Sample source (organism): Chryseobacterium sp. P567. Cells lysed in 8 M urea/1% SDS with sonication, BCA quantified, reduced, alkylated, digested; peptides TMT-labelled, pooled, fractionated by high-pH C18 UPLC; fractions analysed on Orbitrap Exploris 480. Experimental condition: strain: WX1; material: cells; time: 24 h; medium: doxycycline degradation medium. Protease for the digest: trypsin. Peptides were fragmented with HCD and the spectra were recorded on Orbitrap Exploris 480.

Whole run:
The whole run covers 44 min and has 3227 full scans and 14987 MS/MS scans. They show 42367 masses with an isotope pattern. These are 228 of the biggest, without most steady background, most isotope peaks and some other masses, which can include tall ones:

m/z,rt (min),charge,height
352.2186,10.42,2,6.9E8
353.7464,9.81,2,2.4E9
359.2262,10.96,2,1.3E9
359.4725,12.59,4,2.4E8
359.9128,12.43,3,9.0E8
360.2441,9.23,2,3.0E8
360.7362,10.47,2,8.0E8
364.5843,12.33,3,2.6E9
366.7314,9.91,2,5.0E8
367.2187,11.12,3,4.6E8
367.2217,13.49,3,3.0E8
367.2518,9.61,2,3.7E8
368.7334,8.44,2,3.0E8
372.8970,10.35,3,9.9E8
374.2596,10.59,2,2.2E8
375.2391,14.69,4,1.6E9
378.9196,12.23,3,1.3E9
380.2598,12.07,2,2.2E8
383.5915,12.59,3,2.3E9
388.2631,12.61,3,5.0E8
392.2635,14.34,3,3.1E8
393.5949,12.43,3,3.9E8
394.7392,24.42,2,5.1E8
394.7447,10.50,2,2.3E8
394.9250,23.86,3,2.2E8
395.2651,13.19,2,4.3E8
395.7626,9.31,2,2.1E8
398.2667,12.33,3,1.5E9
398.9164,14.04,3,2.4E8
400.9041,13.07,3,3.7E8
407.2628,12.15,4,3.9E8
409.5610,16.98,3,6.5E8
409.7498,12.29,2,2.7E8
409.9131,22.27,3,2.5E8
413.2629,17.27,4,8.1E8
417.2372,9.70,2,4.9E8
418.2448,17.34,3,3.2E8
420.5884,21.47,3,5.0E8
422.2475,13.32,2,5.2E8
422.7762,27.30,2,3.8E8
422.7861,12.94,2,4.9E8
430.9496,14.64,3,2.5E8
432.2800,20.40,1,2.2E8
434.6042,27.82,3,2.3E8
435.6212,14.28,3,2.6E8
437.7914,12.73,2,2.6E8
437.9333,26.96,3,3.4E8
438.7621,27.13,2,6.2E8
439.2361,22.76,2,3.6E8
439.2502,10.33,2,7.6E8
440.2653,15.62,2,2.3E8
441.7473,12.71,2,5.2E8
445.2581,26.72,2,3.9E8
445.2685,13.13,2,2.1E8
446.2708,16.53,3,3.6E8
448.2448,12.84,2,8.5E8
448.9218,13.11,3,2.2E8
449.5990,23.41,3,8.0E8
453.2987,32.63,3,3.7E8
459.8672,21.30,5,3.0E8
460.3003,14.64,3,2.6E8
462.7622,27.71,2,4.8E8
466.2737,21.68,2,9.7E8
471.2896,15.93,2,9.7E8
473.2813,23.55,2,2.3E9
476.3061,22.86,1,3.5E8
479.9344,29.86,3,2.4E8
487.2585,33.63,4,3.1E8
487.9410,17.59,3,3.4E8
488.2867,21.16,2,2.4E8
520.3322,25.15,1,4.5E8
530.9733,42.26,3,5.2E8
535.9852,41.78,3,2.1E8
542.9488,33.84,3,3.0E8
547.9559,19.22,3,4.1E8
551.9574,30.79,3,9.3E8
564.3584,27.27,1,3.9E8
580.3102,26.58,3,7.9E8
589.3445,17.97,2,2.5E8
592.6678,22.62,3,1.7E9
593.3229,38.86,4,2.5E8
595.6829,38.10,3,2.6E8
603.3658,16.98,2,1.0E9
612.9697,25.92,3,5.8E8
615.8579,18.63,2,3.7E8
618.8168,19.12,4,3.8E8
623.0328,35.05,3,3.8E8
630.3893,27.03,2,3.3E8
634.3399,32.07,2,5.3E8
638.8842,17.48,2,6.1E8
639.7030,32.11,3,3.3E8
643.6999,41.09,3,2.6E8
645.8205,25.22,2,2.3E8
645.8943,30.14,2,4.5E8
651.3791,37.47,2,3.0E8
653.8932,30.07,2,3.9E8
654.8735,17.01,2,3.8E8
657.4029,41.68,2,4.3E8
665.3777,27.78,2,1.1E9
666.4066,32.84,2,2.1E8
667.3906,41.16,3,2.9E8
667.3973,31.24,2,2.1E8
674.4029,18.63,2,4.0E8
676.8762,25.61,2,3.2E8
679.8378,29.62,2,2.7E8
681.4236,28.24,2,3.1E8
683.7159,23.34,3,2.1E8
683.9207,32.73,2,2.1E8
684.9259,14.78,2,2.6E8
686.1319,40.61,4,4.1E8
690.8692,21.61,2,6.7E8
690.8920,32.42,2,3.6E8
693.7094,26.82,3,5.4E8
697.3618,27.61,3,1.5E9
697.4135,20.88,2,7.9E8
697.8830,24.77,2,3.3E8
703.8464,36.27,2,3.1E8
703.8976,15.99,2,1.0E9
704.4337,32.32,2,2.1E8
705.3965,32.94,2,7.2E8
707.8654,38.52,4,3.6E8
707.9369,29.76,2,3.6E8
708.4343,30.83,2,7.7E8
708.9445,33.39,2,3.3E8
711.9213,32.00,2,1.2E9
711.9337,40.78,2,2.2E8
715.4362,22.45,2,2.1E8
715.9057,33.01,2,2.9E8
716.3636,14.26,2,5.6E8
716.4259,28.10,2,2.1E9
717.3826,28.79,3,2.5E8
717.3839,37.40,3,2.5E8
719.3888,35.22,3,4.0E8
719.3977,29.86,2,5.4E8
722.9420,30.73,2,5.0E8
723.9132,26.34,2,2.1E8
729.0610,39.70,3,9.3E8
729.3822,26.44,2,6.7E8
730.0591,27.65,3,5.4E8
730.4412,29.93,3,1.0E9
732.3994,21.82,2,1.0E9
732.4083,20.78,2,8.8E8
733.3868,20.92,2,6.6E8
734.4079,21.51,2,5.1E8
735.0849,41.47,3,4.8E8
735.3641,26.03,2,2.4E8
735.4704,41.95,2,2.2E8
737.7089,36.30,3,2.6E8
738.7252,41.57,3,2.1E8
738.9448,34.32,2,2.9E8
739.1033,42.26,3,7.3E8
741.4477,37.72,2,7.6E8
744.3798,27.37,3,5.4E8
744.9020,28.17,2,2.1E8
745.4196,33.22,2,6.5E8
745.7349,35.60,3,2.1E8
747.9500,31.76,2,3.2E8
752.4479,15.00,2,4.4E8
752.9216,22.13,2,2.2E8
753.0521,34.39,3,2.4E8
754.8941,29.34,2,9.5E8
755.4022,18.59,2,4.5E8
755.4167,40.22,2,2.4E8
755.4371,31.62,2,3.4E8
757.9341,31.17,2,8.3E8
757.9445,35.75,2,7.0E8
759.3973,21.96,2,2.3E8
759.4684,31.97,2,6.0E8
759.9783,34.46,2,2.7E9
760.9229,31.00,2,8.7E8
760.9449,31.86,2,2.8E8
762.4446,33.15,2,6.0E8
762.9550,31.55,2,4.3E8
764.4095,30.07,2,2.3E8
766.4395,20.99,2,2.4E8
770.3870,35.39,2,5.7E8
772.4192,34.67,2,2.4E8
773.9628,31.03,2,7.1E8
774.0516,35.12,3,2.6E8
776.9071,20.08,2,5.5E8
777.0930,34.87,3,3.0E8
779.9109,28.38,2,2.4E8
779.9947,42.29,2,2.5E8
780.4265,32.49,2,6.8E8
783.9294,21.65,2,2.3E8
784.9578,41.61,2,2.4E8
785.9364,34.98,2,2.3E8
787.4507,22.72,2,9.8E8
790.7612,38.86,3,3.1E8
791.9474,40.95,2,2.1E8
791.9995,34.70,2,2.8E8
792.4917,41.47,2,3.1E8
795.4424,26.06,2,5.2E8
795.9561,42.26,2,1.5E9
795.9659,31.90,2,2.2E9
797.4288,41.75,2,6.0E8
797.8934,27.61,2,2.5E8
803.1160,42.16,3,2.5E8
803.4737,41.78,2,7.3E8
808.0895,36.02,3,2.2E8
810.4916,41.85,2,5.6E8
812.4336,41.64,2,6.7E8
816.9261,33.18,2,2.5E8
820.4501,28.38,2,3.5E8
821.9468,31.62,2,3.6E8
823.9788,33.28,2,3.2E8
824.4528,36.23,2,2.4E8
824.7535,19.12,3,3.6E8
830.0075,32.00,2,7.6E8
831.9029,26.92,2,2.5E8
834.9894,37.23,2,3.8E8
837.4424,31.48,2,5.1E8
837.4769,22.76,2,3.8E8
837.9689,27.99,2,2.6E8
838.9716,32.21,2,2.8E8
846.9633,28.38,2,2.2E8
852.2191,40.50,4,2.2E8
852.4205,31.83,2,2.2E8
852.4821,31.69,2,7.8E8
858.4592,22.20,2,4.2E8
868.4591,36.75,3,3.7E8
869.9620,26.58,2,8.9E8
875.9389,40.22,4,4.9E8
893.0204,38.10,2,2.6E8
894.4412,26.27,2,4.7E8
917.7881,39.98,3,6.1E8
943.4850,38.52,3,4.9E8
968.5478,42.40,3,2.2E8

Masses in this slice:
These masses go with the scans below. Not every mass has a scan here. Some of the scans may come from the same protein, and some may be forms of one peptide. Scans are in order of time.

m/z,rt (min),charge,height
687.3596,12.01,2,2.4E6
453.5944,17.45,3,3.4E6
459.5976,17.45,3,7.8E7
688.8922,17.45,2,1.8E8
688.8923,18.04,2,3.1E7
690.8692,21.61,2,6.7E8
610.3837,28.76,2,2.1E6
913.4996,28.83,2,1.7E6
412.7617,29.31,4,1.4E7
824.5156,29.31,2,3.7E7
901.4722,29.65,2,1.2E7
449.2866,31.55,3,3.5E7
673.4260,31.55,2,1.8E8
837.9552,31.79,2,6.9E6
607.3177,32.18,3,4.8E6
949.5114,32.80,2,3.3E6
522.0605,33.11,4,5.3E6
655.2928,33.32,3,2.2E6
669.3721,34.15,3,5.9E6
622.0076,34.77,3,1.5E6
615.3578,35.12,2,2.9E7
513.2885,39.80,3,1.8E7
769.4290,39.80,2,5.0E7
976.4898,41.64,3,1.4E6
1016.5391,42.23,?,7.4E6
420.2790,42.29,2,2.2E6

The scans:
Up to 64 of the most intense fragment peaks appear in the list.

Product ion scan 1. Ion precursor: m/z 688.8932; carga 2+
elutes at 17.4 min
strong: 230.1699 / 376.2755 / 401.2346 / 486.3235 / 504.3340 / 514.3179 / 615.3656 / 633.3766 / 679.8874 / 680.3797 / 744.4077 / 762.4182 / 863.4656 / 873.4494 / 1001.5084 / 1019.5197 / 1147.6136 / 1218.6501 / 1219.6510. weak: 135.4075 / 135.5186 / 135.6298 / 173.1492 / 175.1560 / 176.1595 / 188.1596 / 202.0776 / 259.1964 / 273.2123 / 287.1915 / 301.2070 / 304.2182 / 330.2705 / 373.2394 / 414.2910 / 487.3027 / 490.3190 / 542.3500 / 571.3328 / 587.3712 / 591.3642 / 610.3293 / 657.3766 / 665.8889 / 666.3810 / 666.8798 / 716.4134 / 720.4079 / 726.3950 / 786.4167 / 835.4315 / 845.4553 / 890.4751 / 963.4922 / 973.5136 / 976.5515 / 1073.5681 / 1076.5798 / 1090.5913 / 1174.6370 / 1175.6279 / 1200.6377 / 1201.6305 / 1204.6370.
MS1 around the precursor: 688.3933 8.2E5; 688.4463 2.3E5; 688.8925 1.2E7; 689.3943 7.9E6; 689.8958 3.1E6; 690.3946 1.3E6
Labelled peaks: tag ion = 230.1699, p-NH3^2+ = 680.3797, b6 = 873.4494, y5 = 863.4656, b5 = 744.4077, y1 = 376.2755, y2 = 504.3340, b2 = 401.2346, p-H2O^2+ = 679.8874, b4 = 615.3656, b7 = 1001.5084, y3 = 633.3766, b3 = 514.3179, a3 = 486.3235, y4 = 762.4182, y6 = 976.5515, b1 = 287.1915, y5-H2O = 845.4553, y7 = 1090.5913, a2 = 373.2394, a5 = 716.4134, a7 = 973.5136, a1 = 259.1964, a4 = 587.3712, b5-H2O = 726.3950, y2-NH3 = 487.3027, y7-NH3 = 1073.5681
Rank 1: (tmt)-GNLTEEQK(tmt) [0.99]
From: 3-hydroxybutyryl-CoA dehydrogenase (EU348_10325, A0A411DMF8, Chryseobacterium indologenes)

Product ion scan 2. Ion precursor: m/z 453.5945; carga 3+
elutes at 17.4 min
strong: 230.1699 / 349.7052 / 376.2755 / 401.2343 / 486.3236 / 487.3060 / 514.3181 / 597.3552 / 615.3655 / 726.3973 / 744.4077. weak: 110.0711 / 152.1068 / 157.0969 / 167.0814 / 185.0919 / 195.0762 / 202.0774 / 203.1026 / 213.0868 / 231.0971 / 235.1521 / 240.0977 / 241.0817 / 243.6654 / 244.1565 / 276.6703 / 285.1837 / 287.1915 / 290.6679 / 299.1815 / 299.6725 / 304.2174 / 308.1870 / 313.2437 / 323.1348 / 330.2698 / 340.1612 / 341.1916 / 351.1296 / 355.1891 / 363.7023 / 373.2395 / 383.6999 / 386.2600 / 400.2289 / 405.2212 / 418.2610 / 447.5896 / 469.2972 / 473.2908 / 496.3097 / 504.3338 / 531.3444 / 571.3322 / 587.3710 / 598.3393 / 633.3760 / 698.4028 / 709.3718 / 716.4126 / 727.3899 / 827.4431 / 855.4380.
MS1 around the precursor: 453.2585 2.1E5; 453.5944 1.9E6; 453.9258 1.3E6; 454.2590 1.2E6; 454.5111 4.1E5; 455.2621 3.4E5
Relative to scan 1, the neutral mass is about 18.01 Da lighter. Recurring here: scan 1's b1, b2, b3, b4, y1, y2 and y3. Shifted by that mass: scan 1's b5 to 726.3973, b6 to 855.4380, y4 to 744.4077.
Labelled peaks: b2 = 401.2343, b3 = 514.3181, tag ion = 230.1699, y1 = 376.2755, b4 = 615.3655, a3 = 486.3236, y2-NH3 = 487.3060, y4 = 744.4077, b5 = 726.3973, b4-H2O = 597.3552, y2 = 504.3338, a2 = 373.2395, b4-NH3 = 598.3393, b1 = 287.1915, y3 = 633.3760, internal-E(-h2o)E = 241.0817, a4 = 587.3710, internal-TE(-h2o) = 213.0868, y2-NH3^2+ = 244.1565, y4-H2O^2+ = 363.7023, internal-TE(-h2o)-H2O = 195.0762, y3-H2O^2+ = 308.1870, y5-H2O = 827.4431, b5-NH3 = 709.3718, b6 = 855.4380, a5 = 698.4028, p-H2O^3+ = 447.5896, internal-TE(-h2o)-CO = 185.0919, b3-H2O = 496.3097
Rank 1: (tmt)-GNLTE(-h2o)EQK(tmt) [0.60]; else (tmt)-GNLT(-h2o)EEQK(tmt) [0.30]
From: 3-hydroxybutyryl-CoA dehydrogenase (EU348_10325, A0A411DMF8, Chryseobacterium indologenes)

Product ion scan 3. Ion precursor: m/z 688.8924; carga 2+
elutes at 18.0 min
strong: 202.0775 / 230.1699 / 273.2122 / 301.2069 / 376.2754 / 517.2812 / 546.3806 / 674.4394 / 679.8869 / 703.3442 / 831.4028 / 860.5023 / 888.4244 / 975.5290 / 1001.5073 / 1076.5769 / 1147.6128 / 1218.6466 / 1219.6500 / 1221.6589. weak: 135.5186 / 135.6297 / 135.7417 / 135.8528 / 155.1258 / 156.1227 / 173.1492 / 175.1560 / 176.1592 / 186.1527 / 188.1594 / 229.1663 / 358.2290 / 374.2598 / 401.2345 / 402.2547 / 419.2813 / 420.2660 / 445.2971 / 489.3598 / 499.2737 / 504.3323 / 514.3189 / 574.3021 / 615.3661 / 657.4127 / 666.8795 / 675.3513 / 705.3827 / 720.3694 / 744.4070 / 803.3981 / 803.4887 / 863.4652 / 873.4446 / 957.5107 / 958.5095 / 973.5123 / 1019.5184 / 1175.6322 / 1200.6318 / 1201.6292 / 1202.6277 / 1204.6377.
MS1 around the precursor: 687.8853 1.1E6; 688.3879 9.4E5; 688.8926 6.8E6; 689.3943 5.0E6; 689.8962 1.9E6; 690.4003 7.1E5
Same precursor as scan 1. Shared peaks include that scan's b3, b4, b5, b6, b7, y1, y2 and y5.
Labelled peaks: tag ion = 230.1699, y1 = 376.2754, p-H2O^2+ = 679.8869, b7 = 1001.5073, a7 = 973.5123, b6 = 873.4446, b2 = 401.2345, b5 = 744.4070, b4 = 615.3661, b3 = 514.3189, y2 = 504.3323, y5 = 863.4652
Rank 1: (tmt)-GNLTEEQK(tmt) [0.70]
From: 3-hydroxybutyryl-CoA dehydrogenase (EU348_10325, A0A411DMF8, Chryseobacterium indologenes), if the peptide is right

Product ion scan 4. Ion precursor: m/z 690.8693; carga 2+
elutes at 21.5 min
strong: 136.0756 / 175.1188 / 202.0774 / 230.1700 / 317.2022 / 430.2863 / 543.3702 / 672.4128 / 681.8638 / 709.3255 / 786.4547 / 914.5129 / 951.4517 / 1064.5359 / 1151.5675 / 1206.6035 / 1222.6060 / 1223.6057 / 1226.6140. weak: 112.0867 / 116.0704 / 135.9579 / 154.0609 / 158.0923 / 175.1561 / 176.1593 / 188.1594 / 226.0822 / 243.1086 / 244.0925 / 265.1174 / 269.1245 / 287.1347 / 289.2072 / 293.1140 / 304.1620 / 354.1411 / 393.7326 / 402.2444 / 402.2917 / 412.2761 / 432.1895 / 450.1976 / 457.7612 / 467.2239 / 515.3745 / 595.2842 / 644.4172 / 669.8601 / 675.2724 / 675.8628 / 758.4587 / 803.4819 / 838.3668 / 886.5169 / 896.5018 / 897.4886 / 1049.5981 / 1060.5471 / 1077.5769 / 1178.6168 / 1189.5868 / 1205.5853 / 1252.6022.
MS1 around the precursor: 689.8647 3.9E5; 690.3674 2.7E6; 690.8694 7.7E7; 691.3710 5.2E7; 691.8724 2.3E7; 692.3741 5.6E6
Labelled peaks: y1 = 175.1188, b4 = 672.4128, b3 = 543.3702, tag ion = 230.1700, b2 = 430.2863, b6 = 914.5129, b1 = 317.2022, y7 = 951.4517, y5 = 709.3255, imm(Y) = 136.0756, b5 = 786.4547, y8 = 1064.5359, p-H2O^2+ = 681.8638, y6 = 838.3668, a2 = 402.2917, b7 = 1077.5769, a1 = 289.2072, y3-NH3 = 450.1976, y1-NH3 = 158.0923, y2-NH3 = 287.1347, a6 = 886.5169, a4 = 644.4172, internal-NQ = 243.1086, y3 = 467.2239, a3 = 515.3745, imm(R-NH3) = 112.0867, y2 = 304.1620, internal-EN-H2O = 226.0822, internal-YE = 293.1140, y4 = 595.2842, b6-NH3 = 897.4886, a5 = 758.4587, b7-NH3 = 1060.5471, b6-H2O = 896.5018, b2-H2O = 412.2761, internal-YE-CO = 265.1174, internal-EN = 244.0925, b8-NH3 = 1189.5868
Rank 1: (tmt)-SIIENQYER [0.99]
From: ATP-dependent zinc metalloprotease FtsH (hflB, A0A411DRB5, Chryseobacterium indologenes)

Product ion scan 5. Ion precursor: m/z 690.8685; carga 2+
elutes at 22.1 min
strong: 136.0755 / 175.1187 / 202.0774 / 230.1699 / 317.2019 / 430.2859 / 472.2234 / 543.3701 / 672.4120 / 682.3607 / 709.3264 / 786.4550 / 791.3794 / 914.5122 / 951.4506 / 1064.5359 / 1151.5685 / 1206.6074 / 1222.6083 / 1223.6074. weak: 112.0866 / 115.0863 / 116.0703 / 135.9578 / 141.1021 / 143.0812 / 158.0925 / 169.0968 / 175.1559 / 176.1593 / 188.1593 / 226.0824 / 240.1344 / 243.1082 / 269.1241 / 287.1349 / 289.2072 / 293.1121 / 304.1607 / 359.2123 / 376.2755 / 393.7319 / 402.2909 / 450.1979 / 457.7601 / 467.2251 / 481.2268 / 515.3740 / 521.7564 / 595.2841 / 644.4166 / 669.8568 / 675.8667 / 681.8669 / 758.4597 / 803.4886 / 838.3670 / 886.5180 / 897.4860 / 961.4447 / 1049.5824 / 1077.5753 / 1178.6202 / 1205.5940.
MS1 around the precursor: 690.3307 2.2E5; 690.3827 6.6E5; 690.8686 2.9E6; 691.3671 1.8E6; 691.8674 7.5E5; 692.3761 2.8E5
The same precursor as scan 4. The peaks in common include scan 4's y1, y2, y3, y4, y5, y6, y7 and y8.
Labelled peaks: y1 = 175.1187, tag ion = 230.1699, b3 = 543.3701, b4 = 672.4120, b1 = 317.2019, b6 = 914.5122, imm(Y) = 136.0755, b2 = 430.2859, y5 = 709.3264, y7 = 951.4506, b5 = 786.4550, y8 = 1064.5359, p-NH3^2+ = 682.3607, y6 = 838.3670, p-H2O^2+ = 681.8669, a2 = 402.2909, b7 = 1077.5753, y3-NH3 = 450.1979, a1 = 289.2072, y2-NH3 = 287.1349, a6 = 886.5180, y1-NH3 = 158.0925, y3 = 467.2251, imm(R-NH3) = 112.0866, internal-NQ = 243.1082, internal-YE = 293.1121, y2 = 304.1607, a4 = 644.4166, b6-NH3 = 897.4860, a7 = 1049.5824, y4 = 595.2841, a5 = 758.4597, a3 = 515.3740
Rank 1: (tmt)-SIIENQYER [0.99]
From: ATP-dependent zinc metalloprotease FtsH (hflB, A0A411DRB5, Chryseobacterium indologenes)

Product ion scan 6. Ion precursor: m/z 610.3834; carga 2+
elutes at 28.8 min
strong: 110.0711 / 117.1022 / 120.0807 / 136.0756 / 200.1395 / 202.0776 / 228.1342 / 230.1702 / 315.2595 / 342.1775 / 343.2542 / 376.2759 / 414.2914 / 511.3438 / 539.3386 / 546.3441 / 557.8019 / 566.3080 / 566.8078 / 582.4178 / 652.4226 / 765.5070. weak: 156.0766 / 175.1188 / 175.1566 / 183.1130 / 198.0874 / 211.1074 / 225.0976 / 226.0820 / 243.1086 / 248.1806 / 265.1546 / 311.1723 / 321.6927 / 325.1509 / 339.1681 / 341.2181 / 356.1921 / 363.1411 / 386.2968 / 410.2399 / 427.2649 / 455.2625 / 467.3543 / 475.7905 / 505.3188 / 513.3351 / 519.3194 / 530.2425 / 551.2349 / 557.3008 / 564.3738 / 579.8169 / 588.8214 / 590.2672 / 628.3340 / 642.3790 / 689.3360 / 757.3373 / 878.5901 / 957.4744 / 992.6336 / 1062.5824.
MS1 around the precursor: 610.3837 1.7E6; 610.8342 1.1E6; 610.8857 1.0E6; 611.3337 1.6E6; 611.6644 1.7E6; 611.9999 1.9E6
Labelled peaks: y1 = 376.2759, tag ion = 230.1702, y2 = 539.3386, b2 = 228.1342, y4 = 765.5070, y3 = 652.4226, b3 = 342.1775, imm(Y) = 136.0756, a2 = 200.1395, y6 = 992.6336, b4 = 455.2625, b2-NH3 = 211.1074, a4 = 427.2649, internal-NII = 341.2181, y5 = 878.5901, b3-NH3 = 325.1509, internal-QNI = 356.1921
Rank 1: VQNIIIYK(tmt) [0.99]
From: ATP-dependent zinc metalloprotease FtsH (hflB, A0A411DRB5, Chryseobacterium indologenes)

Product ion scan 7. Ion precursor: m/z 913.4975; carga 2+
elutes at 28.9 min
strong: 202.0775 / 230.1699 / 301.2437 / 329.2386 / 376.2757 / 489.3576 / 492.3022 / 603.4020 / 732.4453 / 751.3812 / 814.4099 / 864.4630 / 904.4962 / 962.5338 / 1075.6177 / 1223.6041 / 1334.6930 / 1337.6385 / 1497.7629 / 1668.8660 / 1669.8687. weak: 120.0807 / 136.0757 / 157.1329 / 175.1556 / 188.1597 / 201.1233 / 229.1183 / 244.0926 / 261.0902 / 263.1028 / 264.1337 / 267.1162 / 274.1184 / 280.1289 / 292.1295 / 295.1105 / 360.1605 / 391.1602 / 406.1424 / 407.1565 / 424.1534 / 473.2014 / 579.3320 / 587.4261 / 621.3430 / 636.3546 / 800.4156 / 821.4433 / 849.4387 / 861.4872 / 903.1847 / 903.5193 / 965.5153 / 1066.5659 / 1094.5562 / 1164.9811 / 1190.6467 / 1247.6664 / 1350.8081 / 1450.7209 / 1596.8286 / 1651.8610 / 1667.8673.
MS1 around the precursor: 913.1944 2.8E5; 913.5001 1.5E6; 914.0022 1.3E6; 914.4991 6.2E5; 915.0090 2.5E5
Labelled peaks: tag ion = 230.1699, b5 = 751.3812, b1 = 329.2386, y1 = 376.2757, a1 = 301.2437, y11 = 1497.7629, b10 = 1337.6385, y7 = 1075.6177, b2 = 492.3022, y3 = 603.4020, y4 = 732.4453, p-H2O^2+ = 904.4962, y6 = 962.5338, b6 = 864.4630, y10 = 1334.6930, y2 = 489.3576, b9 = 1223.6041, internal-EN = 244.0926, b8 = 1094.5562, y9 = 1247.6664, y5 = 861.4872, b3 = 579.3320, b11 = 1450.7209, b7 = 965.5153, y8 = 1190.6467, imm(Y) = 136.0757, b4 = 636.3546, a8 = 1066.5659, internal-DI-CO = 201.1233, internal-DI = 229.1183
Rank 1: (tmt)-VYSGDITEENIK(tmt) [0.99]
From: CTP synthase (pyrG, A0A411DKD5, Chryseobacterium indologenes)

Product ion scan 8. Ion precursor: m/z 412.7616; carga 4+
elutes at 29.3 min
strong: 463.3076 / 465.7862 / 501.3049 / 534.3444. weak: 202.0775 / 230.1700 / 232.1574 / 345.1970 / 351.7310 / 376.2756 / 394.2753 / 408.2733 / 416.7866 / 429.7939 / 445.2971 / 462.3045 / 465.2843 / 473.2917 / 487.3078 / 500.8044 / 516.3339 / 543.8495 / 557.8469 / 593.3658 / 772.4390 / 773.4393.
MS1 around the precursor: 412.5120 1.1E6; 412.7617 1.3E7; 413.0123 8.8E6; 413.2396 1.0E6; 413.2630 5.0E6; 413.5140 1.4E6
Labelled peaks: b4^2+ = 465.7862, b5^2+ = 501.3049, y2 = 463.3076, y3 = 534.3444, y1 = 376.2756, b6^2+ = 557.8469, y3-H2O = 516.3339, b2^2+ = 351.7310, tag ion = 230.1700, b3^2+ = 408.2733, b7^2+ = 593.3658, y2^2+ = 232.1574, y2-H2O = 445.2971, b1 = 345.1970
Rank 1: (tmt)-DK(tmt)LDALASK(tmt) [0.99]
From: ATP-dependent zinc metalloprotease FtsH (hflB, A0A411DRB5, Chryseobacterium indologenes)

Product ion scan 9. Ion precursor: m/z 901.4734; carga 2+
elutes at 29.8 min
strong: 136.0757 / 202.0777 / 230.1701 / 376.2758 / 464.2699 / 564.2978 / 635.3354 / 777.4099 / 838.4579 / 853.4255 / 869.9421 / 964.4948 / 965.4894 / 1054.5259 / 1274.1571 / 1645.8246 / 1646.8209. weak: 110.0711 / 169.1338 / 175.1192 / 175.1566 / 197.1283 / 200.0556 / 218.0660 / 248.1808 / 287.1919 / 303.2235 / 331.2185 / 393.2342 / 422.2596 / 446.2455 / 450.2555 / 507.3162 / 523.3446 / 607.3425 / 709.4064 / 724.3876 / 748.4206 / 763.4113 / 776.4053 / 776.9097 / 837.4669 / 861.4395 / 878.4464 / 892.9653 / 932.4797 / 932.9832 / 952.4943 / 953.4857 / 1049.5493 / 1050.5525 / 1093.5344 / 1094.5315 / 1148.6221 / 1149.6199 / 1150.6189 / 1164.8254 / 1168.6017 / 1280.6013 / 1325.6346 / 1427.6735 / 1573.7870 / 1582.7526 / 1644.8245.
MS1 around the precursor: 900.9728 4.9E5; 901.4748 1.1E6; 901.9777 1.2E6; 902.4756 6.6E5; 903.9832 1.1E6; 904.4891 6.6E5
Labelled peaks: tag ion = 230.1701, y1 = 376.2758, imm(Y) = 136.0757, b3 = 564.2978, b4 = 635.3354, y5 = 838.4579, y7 = 1054.5259, b7 = 964.4948, y2 = 523.3446, y4 = 709.4064, b5 = 748.4206, p-NH3^2+ = 892.9653, b2 = 450.2555, a4 = 607.3425, a2 = 422.2596, y6 = 953.4857, b8 M+1 = 1094.5315, b1 = 287.1919, b8 = 1093.5344
Rank 1: (tmt)-GYNAITDEGEFK(tmt) [0.99]
From: Uncharacterized protein (EU348_02960, A0A411DIG2, Chryseobacterium indologenes)

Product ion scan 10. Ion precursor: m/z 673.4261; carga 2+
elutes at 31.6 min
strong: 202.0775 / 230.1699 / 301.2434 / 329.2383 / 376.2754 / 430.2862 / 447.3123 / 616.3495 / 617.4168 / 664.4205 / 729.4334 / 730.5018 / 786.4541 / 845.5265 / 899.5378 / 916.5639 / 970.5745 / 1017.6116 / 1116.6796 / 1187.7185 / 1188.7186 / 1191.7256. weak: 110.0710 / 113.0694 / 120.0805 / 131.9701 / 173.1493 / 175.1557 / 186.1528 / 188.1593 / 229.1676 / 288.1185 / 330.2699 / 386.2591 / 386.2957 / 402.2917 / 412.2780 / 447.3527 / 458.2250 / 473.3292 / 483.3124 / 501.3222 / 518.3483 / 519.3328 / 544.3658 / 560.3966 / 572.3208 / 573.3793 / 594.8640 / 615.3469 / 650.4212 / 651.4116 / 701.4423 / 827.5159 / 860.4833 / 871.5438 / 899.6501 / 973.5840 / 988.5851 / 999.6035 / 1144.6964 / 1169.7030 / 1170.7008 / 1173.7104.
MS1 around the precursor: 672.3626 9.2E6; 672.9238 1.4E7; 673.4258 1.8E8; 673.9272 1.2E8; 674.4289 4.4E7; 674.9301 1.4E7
Labelled peaks: tag ion = 230.1699, b4 = 616.3495, y5 = 730.5018, y8 = 1017.6116, b1 = 329.2383, y2 = 447.3123, b6 = 786.4541, y4 = 617.4168, y1 = 376.2754, a1 = 301.2434, b7 = 899.5378, b2 = 430.2862, y6 = 845.5265, b8 = 970.5745, b5 = 729.4334, y7 = 916.5639, p-H2O^2+ = 664.4205, y3 = 560.3966, b3 = 501.3222, a7 = 871.5438, a3 = 473.3292, internal-TAD = 288.1185, a5 = 701.4423, y8-H2O = 999.6035, a2 = 402.2917, b3-H2O = 483.3124, b2-H2O = 412.2780, y6-H2O = 827.5159
Rank 1: (tmt)-VTADLGIAK(tmt) [0.99]
From: Ribosome-binding factor A (rbfA, A0A1Z3W849, Chryseobacterium indologenes)

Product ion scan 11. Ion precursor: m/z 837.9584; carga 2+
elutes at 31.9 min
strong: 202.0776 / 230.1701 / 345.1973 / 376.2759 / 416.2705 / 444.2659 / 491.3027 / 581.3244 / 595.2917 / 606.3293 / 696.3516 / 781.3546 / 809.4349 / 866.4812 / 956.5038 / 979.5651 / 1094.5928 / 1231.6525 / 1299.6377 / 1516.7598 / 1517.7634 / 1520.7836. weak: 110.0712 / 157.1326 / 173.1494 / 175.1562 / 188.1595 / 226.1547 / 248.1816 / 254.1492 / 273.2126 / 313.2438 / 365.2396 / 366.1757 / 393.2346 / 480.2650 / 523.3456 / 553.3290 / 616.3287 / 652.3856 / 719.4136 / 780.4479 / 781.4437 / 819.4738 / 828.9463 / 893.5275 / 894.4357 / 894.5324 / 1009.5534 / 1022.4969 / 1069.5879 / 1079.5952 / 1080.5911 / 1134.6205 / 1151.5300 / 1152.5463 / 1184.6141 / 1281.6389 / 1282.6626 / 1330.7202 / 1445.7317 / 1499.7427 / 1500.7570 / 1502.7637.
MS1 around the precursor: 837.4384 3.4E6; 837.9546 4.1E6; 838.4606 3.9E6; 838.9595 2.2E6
Labelled peaks: tag ion = 230.1701, b4 = 696.3516, y1 = 376.2759, b1 = 345.1973, y2 = 491.3027, y5 = 866.4812, b2 = 444.2659, y6 = 979.5651, b5 = 809.4349, y7 = 1094.5928, b9 = 1299.6377, b6 = 956.5038, y3 = 606.3293, b3 = 581.3244, a2 = 416.2705, y8 = 1231.6525, y4 = 719.4136, b8 = 1184.6141, p-H2O^2+ = 828.9463, imm(H) = 110.0712, b7 = 1069.5879, y9 = 1330.7202, a3 = 553.3290, a5 = 781.4437, y8^2+ = 616.3287, b9-H2O = 1281.6389, internal-HDI = 366.1757
Rank 1: (tmt)-DVHDIFIN(deam)DK(tmt) [0.99]
From: Uncharacterized protein (EU348_02960, A0A411DIG2, Chryseobacterium indologenes)

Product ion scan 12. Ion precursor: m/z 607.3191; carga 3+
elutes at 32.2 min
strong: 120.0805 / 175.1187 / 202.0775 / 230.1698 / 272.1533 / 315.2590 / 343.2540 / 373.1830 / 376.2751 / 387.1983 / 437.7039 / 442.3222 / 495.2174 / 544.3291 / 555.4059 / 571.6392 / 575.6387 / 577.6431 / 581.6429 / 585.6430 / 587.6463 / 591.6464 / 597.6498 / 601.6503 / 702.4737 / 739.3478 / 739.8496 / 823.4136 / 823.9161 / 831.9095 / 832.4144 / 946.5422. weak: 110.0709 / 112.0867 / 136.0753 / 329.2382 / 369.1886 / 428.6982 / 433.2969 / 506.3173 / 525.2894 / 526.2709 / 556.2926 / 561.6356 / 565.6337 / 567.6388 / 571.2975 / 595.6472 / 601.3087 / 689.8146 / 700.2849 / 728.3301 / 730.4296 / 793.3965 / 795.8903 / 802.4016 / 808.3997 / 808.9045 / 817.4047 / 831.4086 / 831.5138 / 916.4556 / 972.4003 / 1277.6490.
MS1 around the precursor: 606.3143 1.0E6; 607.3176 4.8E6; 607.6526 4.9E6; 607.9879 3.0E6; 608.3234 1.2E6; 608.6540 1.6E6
Labelled peaks: y1 = 175.1187, tag ion = 230.1698, y4^2+ = 272.1533, imm(F) = 120.0805, b2 = 442.3222, b3 = 555.4059, y7^2+ = 437.7039, b1 = 343.2540, b12^2+ M+1 = 823.9161, b6 = 946.5422, y3 = 387.1983, b4 = 702.4737, b12^2+ = 823.4136, a1 = 315.2590, y6^2+ = 373.1830, y12^2+ M+1 = 739.8496, y12^2+ = 739.3478, y8^2+ = 495.2174, b5 = 831.5138, imm(R-NH3) = 112.0867, y6-NH3 = 728.3301, y11^2+ = 689.8146, y7-H2O^2+ = 428.6982, y3-H2O = 369.1886, y8-NH3 = 972.4003, p-H2O^3+ = 601.3087, y4-H2O = 525.2894, y4-NH3 = 526.2709, b9 = 1277.6490
Rank 1: (tmt)-IVLFEDESDRPDR [0.99]
From: Nucleoid-associated protein (EU348_04635, A0A411DJK3, Chryseobacterium indologenes)

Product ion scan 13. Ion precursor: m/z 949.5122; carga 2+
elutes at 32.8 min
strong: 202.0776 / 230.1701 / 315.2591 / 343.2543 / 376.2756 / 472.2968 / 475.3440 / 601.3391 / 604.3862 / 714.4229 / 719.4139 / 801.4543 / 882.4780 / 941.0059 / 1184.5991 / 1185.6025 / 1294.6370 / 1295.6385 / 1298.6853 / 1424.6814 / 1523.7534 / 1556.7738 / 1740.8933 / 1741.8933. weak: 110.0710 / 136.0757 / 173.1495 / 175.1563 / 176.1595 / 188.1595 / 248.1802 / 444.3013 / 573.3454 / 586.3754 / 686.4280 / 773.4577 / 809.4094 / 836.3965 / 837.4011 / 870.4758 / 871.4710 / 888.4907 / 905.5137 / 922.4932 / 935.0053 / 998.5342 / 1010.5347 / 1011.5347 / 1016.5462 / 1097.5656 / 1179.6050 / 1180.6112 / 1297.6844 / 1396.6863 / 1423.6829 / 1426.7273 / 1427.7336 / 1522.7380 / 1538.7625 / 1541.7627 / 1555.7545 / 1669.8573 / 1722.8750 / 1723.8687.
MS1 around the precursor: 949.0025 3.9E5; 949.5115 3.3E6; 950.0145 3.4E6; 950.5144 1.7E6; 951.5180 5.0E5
Labelled peaks: tag ion = 230.1701, y1 = 376.2756, y3 = 604.3862, b3 = 601.3391, b2 = 472.2968, p-NH3^2+ = 941.0059, b4 = 714.4229, y2 = 475.3440, b1 = 343.2543, y8 M+1 = 1185.6025, b5 = 801.4543, a1 = 315.2591, b9 = 1294.6370, y8 = 1184.5991, y4 = 719.4139, y5 = 882.4780, y9 M+1 = 1298.6853, b7 = 1016.5462, y7 = 1097.5656, y10 M+1 = 1427.7336, a3 = 573.3454, b10 = 1423.6829, y9 = 1297.6844, a4 = 686.4280, b6 = 888.4907, y10 = 1426.7273, a2 = 444.3013, imm(Y) = 136.0757, b7-H2O = 998.5342, y11 = 1555.7545, y6 = 1010.5347, b11 = 1522.7380, y3-H2O = 586.3754, b6-H2O = 870.4758, b8 = 1179.6050, a5 = 773.4577
Rank 1: (tmt)-LEELSSQYDEVK(tmt) [0.99]
From: Glycosyltransferase (EU348_22290, A0A411DTL1, Chryseobacterium indologenes)

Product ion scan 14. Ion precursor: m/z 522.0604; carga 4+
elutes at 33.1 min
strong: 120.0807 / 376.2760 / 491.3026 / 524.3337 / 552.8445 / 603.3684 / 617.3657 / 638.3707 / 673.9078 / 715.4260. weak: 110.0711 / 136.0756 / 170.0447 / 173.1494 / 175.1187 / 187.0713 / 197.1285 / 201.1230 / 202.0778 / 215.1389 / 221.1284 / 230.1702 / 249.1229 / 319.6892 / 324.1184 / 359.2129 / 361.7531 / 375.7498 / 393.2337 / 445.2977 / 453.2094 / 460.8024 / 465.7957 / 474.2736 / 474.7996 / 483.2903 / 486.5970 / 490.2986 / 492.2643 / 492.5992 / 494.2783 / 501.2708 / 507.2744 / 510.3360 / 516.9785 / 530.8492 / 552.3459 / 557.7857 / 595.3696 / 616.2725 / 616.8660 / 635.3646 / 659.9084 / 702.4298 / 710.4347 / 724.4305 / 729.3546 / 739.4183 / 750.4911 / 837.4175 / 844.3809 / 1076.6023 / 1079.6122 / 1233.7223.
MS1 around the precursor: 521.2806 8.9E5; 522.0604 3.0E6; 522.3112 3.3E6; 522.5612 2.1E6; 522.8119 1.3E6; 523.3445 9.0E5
Labelled peaks: b7^2+ = 617.3657, y2 = 491.3026, imm(F) = 120.0807, y3 = 638.3707, y1 = 376.2760, b6^2+ = 552.8445, b5^2+ = 524.3337, b8^2+ = 673.9078, b9-H2O^2+ = 715.4260, internal-TF-CO = 221.1284, b4^2+ = 474.7996, tag ion = 230.1702, y4 = 739.4183, imm(Y) = 136.0756, b2^2+ = 375.7498, y3^2+ = 319.6892, b9^2+ = 724.4305, y2-NH3 = 474.2736, internal-GE = 187.0713, internal-IT = 215.1389, b7 = 1233.7223, b2 = 750.4911, internal-IT-H2O = 197.1285, b4-H2O^2+ = 465.7957, b1 = 393.2337, internal-TF = 249.1229, internal-TV = 201.1230
Rank 1: (tmt)-YK(tmt)PTVGEITFN(deam)K(tmt) [0.99]
From: Type VI secretion system needle protein Hcp (EU348_11755, A0A411DN77, Chryseobacterium indologenes)

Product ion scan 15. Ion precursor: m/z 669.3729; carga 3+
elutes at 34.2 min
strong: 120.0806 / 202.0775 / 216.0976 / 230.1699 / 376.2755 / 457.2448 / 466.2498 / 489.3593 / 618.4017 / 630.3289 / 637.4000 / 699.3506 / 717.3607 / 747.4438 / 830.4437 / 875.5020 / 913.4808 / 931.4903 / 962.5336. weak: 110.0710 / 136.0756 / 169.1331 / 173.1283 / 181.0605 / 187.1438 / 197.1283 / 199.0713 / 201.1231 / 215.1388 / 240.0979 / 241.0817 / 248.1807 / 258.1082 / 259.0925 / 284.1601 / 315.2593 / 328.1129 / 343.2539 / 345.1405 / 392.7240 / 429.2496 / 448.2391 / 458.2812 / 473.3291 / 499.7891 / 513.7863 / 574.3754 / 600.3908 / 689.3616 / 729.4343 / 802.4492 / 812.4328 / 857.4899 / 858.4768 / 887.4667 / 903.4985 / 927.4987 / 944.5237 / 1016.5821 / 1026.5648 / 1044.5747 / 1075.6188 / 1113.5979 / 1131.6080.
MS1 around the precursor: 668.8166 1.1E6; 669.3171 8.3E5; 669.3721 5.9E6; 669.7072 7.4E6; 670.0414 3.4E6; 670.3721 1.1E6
Labelled peaks: y1 = 376.2755, b5 = 717.3607, y2 = 489.3593, b7-H2O = 913.4808, y3 = 618.4017, y4 = 747.4438, b6 = 830.4437, b7 = 931.4903, b4 = 630.3289, tag ion = 230.1699, y6 = 962.5336, internal-SQ = 216.0976, y5 = 875.5020, b5-H2O = 699.3506, y5-NH3 = 858.4768, y3-H2O = 600.3908, a6 = 802.4492, b8 = 1044.5747, b2 = 458.2812, y4-H2O = 729.4343, b1 = 343.2539, internal-LT-CO = 187.1438, b6-H2O = 812.4328, internal-EE-H2O = 241.0817, internal-LT-H2O = 197.1283, y5-H2O^2+ = 429.2496, b9-H2O = 1113.5979, internal-LT = 215.1388, b8-H2O = 1026.5648, internal-SQE = 345.1405, internal-QE = 258.1082, b9 = 1131.6080, a7 = 903.4985, a1 = 315.2593, internal-SL = 201.1231, internal-EE = 259.0925, y5-H2O = 857.4899, y6-H2O = 944.5237, a8 = 1016.5821, a5 = 689.3616, y7 = 1075.6188, internal-SL-CO = 173.1283, internal-QE-H2O = 240.0979
Rank 1: (tmt)-IN(deam)GDSLTLSQEELK(tmt) [0.99]
From: Nucleoid-associated protein (EU348_04635, A0A411DJK3, Chryseobacterium indologenes)

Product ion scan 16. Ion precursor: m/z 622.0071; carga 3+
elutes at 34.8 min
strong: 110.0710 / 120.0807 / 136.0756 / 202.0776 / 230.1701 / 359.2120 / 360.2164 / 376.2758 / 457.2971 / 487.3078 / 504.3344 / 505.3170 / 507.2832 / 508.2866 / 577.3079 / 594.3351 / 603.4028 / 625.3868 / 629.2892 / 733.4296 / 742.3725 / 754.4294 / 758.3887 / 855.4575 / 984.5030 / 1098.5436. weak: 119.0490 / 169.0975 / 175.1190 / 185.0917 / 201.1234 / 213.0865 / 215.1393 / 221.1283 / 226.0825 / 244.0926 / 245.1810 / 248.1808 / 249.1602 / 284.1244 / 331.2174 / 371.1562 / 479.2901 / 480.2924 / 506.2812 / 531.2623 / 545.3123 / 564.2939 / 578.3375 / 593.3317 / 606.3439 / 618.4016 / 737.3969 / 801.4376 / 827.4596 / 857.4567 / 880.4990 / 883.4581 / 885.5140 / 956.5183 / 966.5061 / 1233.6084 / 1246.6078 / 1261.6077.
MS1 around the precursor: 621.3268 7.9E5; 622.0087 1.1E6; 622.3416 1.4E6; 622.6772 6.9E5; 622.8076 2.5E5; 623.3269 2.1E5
Labelled peaks: y1 = 376.2758, tag ion = 230.1701, imm(F) = 120.0807, y2 = 505.3170, b2 = 457.2971, b4 = 625.3868, y4 = 733.4296, b5 = 754.4294, y2-H2O = 487.3078, y3 = 618.4016, y5 = 880.4990, b7-H2O = 966.5061, b9 = 1246.6078, b5-NH3 = 737.3969
Rank 1: (tmt)-INPAEETFDIEK(tmt) [0.99]
From: Nucleoid-associated protein (EU348_04635, A0A411DJK3, Chryseobacterium indologenes)

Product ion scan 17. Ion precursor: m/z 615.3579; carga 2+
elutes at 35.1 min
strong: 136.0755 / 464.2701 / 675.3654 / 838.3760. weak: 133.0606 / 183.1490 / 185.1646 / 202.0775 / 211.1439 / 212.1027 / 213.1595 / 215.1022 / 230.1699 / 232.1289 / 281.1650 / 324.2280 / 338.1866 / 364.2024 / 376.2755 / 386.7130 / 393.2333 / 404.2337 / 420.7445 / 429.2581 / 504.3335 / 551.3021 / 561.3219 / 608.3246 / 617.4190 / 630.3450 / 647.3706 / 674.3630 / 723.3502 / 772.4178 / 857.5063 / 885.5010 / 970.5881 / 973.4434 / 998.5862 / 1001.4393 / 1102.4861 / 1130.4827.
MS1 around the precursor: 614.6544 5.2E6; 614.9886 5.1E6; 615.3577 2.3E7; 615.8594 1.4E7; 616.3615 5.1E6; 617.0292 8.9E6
Labelled peaks: b4 = 675.3654, imm(Y) = 136.0755, b2 = 464.2701, b6 = 885.5010, y1 = 133.0606, internal-PL-CO = 183.1490, y2 = 232.1289, a6 = 857.5063, internal-PN = 212.1027, b1 = 393.2333, internal-LV-CO = 185.1646, internal-PL = 211.1439, tag ion = 230.1699, a4 = 647.3706, b7 = 998.5862, internal-LV = 213.1595, b5 = 772.4178, y2-NH3 = 215.1022, internal-PLL = 324.2280, b3 = 561.3219, a7 = 970.5881
Rank 1: (tmt)-YAPNPLLVN [0.99]
From: 3-hydroxybutyryl-CoA dehydrogenase (EU348_10325, A0A411DMF8, Chryseobacterium indologenes)

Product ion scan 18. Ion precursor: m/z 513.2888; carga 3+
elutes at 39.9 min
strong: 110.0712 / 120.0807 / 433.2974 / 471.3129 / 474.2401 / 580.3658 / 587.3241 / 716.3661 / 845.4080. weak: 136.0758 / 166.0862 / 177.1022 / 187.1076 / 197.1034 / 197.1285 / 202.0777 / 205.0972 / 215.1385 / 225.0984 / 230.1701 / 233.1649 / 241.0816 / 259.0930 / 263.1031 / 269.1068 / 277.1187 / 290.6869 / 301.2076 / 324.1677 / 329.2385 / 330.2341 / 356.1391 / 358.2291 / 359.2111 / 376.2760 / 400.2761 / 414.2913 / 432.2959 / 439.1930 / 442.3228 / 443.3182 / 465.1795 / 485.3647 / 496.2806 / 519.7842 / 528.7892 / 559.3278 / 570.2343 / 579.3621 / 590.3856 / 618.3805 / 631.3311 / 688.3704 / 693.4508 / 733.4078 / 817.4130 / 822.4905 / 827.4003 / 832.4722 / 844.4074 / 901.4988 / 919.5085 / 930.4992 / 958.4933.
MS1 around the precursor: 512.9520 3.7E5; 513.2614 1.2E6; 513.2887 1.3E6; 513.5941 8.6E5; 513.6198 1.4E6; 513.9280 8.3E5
Labelled peaks: imm(F) = 120.0807, y2 = 433.2974, b5 = 845.4080, y3 = 580.3658, b4 = 716.3661, b2 = 474.2401, b3 = 587.3241, y1 = 376.2760, a5 = 817.4130, tag ion = 230.1701, b6 = 958.4933, a4 = 688.3704, y4 = 693.4508, y3^2+ = 290.6869, internal-EE-H2O = 241.0816, a6 = 930.4992, b1 = 359.2111, b5-H2O = 827.4003, a3 = 559.3278, internal-EE = 259.0930, internal-FG = 205.0972, internal-FG-CO = 177.1022, y5 = 822.4905
Rank 1: (tmt)-EDLEEIFGK(tmt) [0.99]
From: ATP-dependent zinc metalloprotease FtsH (hflB, A0A411DRB5, Chryseobacterium indologenes)

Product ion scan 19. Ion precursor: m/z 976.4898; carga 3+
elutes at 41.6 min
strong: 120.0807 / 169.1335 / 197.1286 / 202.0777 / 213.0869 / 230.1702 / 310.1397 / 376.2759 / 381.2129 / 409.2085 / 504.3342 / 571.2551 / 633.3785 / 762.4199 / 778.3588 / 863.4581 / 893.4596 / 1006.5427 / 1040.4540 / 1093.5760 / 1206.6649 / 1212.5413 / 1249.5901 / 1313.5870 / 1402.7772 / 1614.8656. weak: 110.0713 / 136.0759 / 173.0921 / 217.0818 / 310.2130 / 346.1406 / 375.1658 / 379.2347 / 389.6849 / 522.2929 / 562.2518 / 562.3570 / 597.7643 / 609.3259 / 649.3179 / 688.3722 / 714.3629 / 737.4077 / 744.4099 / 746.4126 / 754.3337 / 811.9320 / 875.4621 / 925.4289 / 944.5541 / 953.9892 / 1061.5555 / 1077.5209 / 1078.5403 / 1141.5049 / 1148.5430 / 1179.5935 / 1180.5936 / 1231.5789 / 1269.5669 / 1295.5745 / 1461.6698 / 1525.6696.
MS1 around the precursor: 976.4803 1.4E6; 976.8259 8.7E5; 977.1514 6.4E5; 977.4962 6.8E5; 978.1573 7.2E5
Labelled peaks: y7 = 1093.5760, y1 = 376.2759, y5 = 893.4596, y3 = 633.3785, y4 = 762.4199, b5 = 778.3588, imm(F) = 120.0807, y2 = 504.3342, internal-PV-CO = 169.1335, tag ion = 230.1702, b10 = 1313.5870, internal-PV = 197.1286, internal-PD = 213.0869, y8 = 1206.6649, internal-PDPV = 409.2085, b7 = 1040.4540, y6 = 1006.5427, y10 = 1402.7772, b9 = 1212.5413, y12 = 1614.8656, internal-PDP = 310.1397, b10-CH4SO = 1249.5901, b10-H2O = 1295.5745, b6 = 925.4289, b9-CH4SO = 1148.5430, b8 = 1141.5049, b12 = 1525.6696, internal-PVI = 310.2130, b5-CH4SO = 714.3629, b4 = 649.3179, internal-TA = 173.0921, internal-PDPVIS = 609.3259, internal-DT = 217.0818, internal-PDPVI = 522.2929, b12-CH4SO = 1461.6698, y4-H2O = 744.4099
Rank 1: (tmt)-ANSM(ox)EFDTATPDPVISLMEEQK(tmt) [0.99]
From: CTP synthase (pyrG, A0A411DKD5, Chryseobacterium indologenes)

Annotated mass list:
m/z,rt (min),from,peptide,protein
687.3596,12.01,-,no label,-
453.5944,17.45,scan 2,(tmt)-GNLTE(-h2o)EQK(tmt) (site uncertain),3-hydroxybutyryl-CoA dehydrogenase (A0A411DMF8)
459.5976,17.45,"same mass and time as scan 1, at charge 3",(tmt)-GNLTEEQK(tmt),3-hydroxybutyryl-CoA dehydrogenase (A0A411DMF8)
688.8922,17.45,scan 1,(tmt)-GNLTEEQK(tmt),3-hydroxybutyryl-CoA dehydrogenase (A0A411DMF8)
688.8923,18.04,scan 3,(tmt)-GNLTEEQK(tmt) (uncertain),"3-hydroxybutyryl-CoA dehydrogenase (A0A411DMF8), if the peptide is right"
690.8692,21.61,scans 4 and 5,(tmt)-SIIENQYER,hflB
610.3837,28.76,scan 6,VQNIIIYK(tmt),hflB
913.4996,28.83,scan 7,(tmt)-VYSGDITEENIK(tmt),pyrG
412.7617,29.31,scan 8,(tmt)-DK(tmt)LDALASK(tmt),hflB
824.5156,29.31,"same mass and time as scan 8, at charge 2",(tmt)-DK(tmt)LDALASK(tmt),hflB
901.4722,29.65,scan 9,(tmt)-GYNAITDEGEFK(tmt),Uncharacterized protein (A0A411DIG2)
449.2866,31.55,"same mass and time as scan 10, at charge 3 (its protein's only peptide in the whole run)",(tmt)-VTADLGIAK(tmt),rbfA (rests on one peptide)
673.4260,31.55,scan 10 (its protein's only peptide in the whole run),(tmt)-VTADLGIAK(tmt),rbfA (rests on one peptide)
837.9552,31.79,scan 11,(tmt)-DVHDIFIN(deam)DK(tmt),Uncharacterized protein (A0A411DIG2)
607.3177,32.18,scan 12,(tmt)-IVLFEDESDRPDR,Nucleoid-associated protein (A0A411DJK3)
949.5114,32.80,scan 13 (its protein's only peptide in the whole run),(tmt)-LEELSSQYDEVK(tmt),Glycosyltransferase (A0A411DTL1) (rests on one peptide)
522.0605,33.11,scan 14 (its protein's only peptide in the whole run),(tmt)-YK(tmt)PTVGEITFN(deam)K(tmt),Type VI secretion system needle protein Hcp (A0A411DN77) (rests on one peptide)
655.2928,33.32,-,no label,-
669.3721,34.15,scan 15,(tmt)-IN(deam)GDSLTLSQEELK(tmt),Nucleoid-associated protein (A0A411DJK3)
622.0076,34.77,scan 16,(tmt)-INPAEETFDIEK(tmt),Nucleoid-associated protein (A0A411DJK3)
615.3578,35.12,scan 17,(tmt)-YAPNPLLVN,3-hydroxybutyryl-CoA dehydrogenase (A0A411DMF8)
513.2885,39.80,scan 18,(tmt)-EDLEEIFGK(tmt),hflB
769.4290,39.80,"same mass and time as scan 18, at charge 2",(tmt)-EDLEEIFGK(tmt),hflB
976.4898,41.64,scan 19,(tmt)-ANSM(ox)EFDTATPDPVISLMEEQK(tmt),pyrG
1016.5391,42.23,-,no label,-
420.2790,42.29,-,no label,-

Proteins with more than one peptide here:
- Scans 1, 2 and 17: 2 peptides of 3-hydroxybutyryl-CoA dehydrogenase (EU348_10325, A0A411DMF8, Chryseobacterium indologenes). These scans cover residues 56-63 and 256-264 of its 299 residues. Scan 3 may belong here too.
- Scans 4, 5, 6, 8 and 18: 4 peptides of ATP-dependent zinc metalloprotease FtsH (hflB, A0A411DRB5, Chryseobacterium indologenes). These scans cover residues 48-55, 581-589, 599-607 and 617-625 of its 673 residues.
- Scans 7 and 19: 2 peptides of CTP synthase (pyrG, A0A411DKD5, Chryseobacterium indologenes). These scans cover residues 333-344 and 405-426 of its 535 residues.
- Scans 9 and 11: 2 peptides of Uncharacterized protein (EU348_02960, A0A411DIG2, Chryseobacterium indologenes). These scans cover residues 40-49 and 56-67 of its 108 residues.
- Scans 12, 15 and 16: 3 peptides of Nucleoid-associated protein (EU348_04635, A0A411DJK3, Chryseobacterium indologenes). These scans cover residues 14-27, 104-116 and 134-145 of its 337 residues.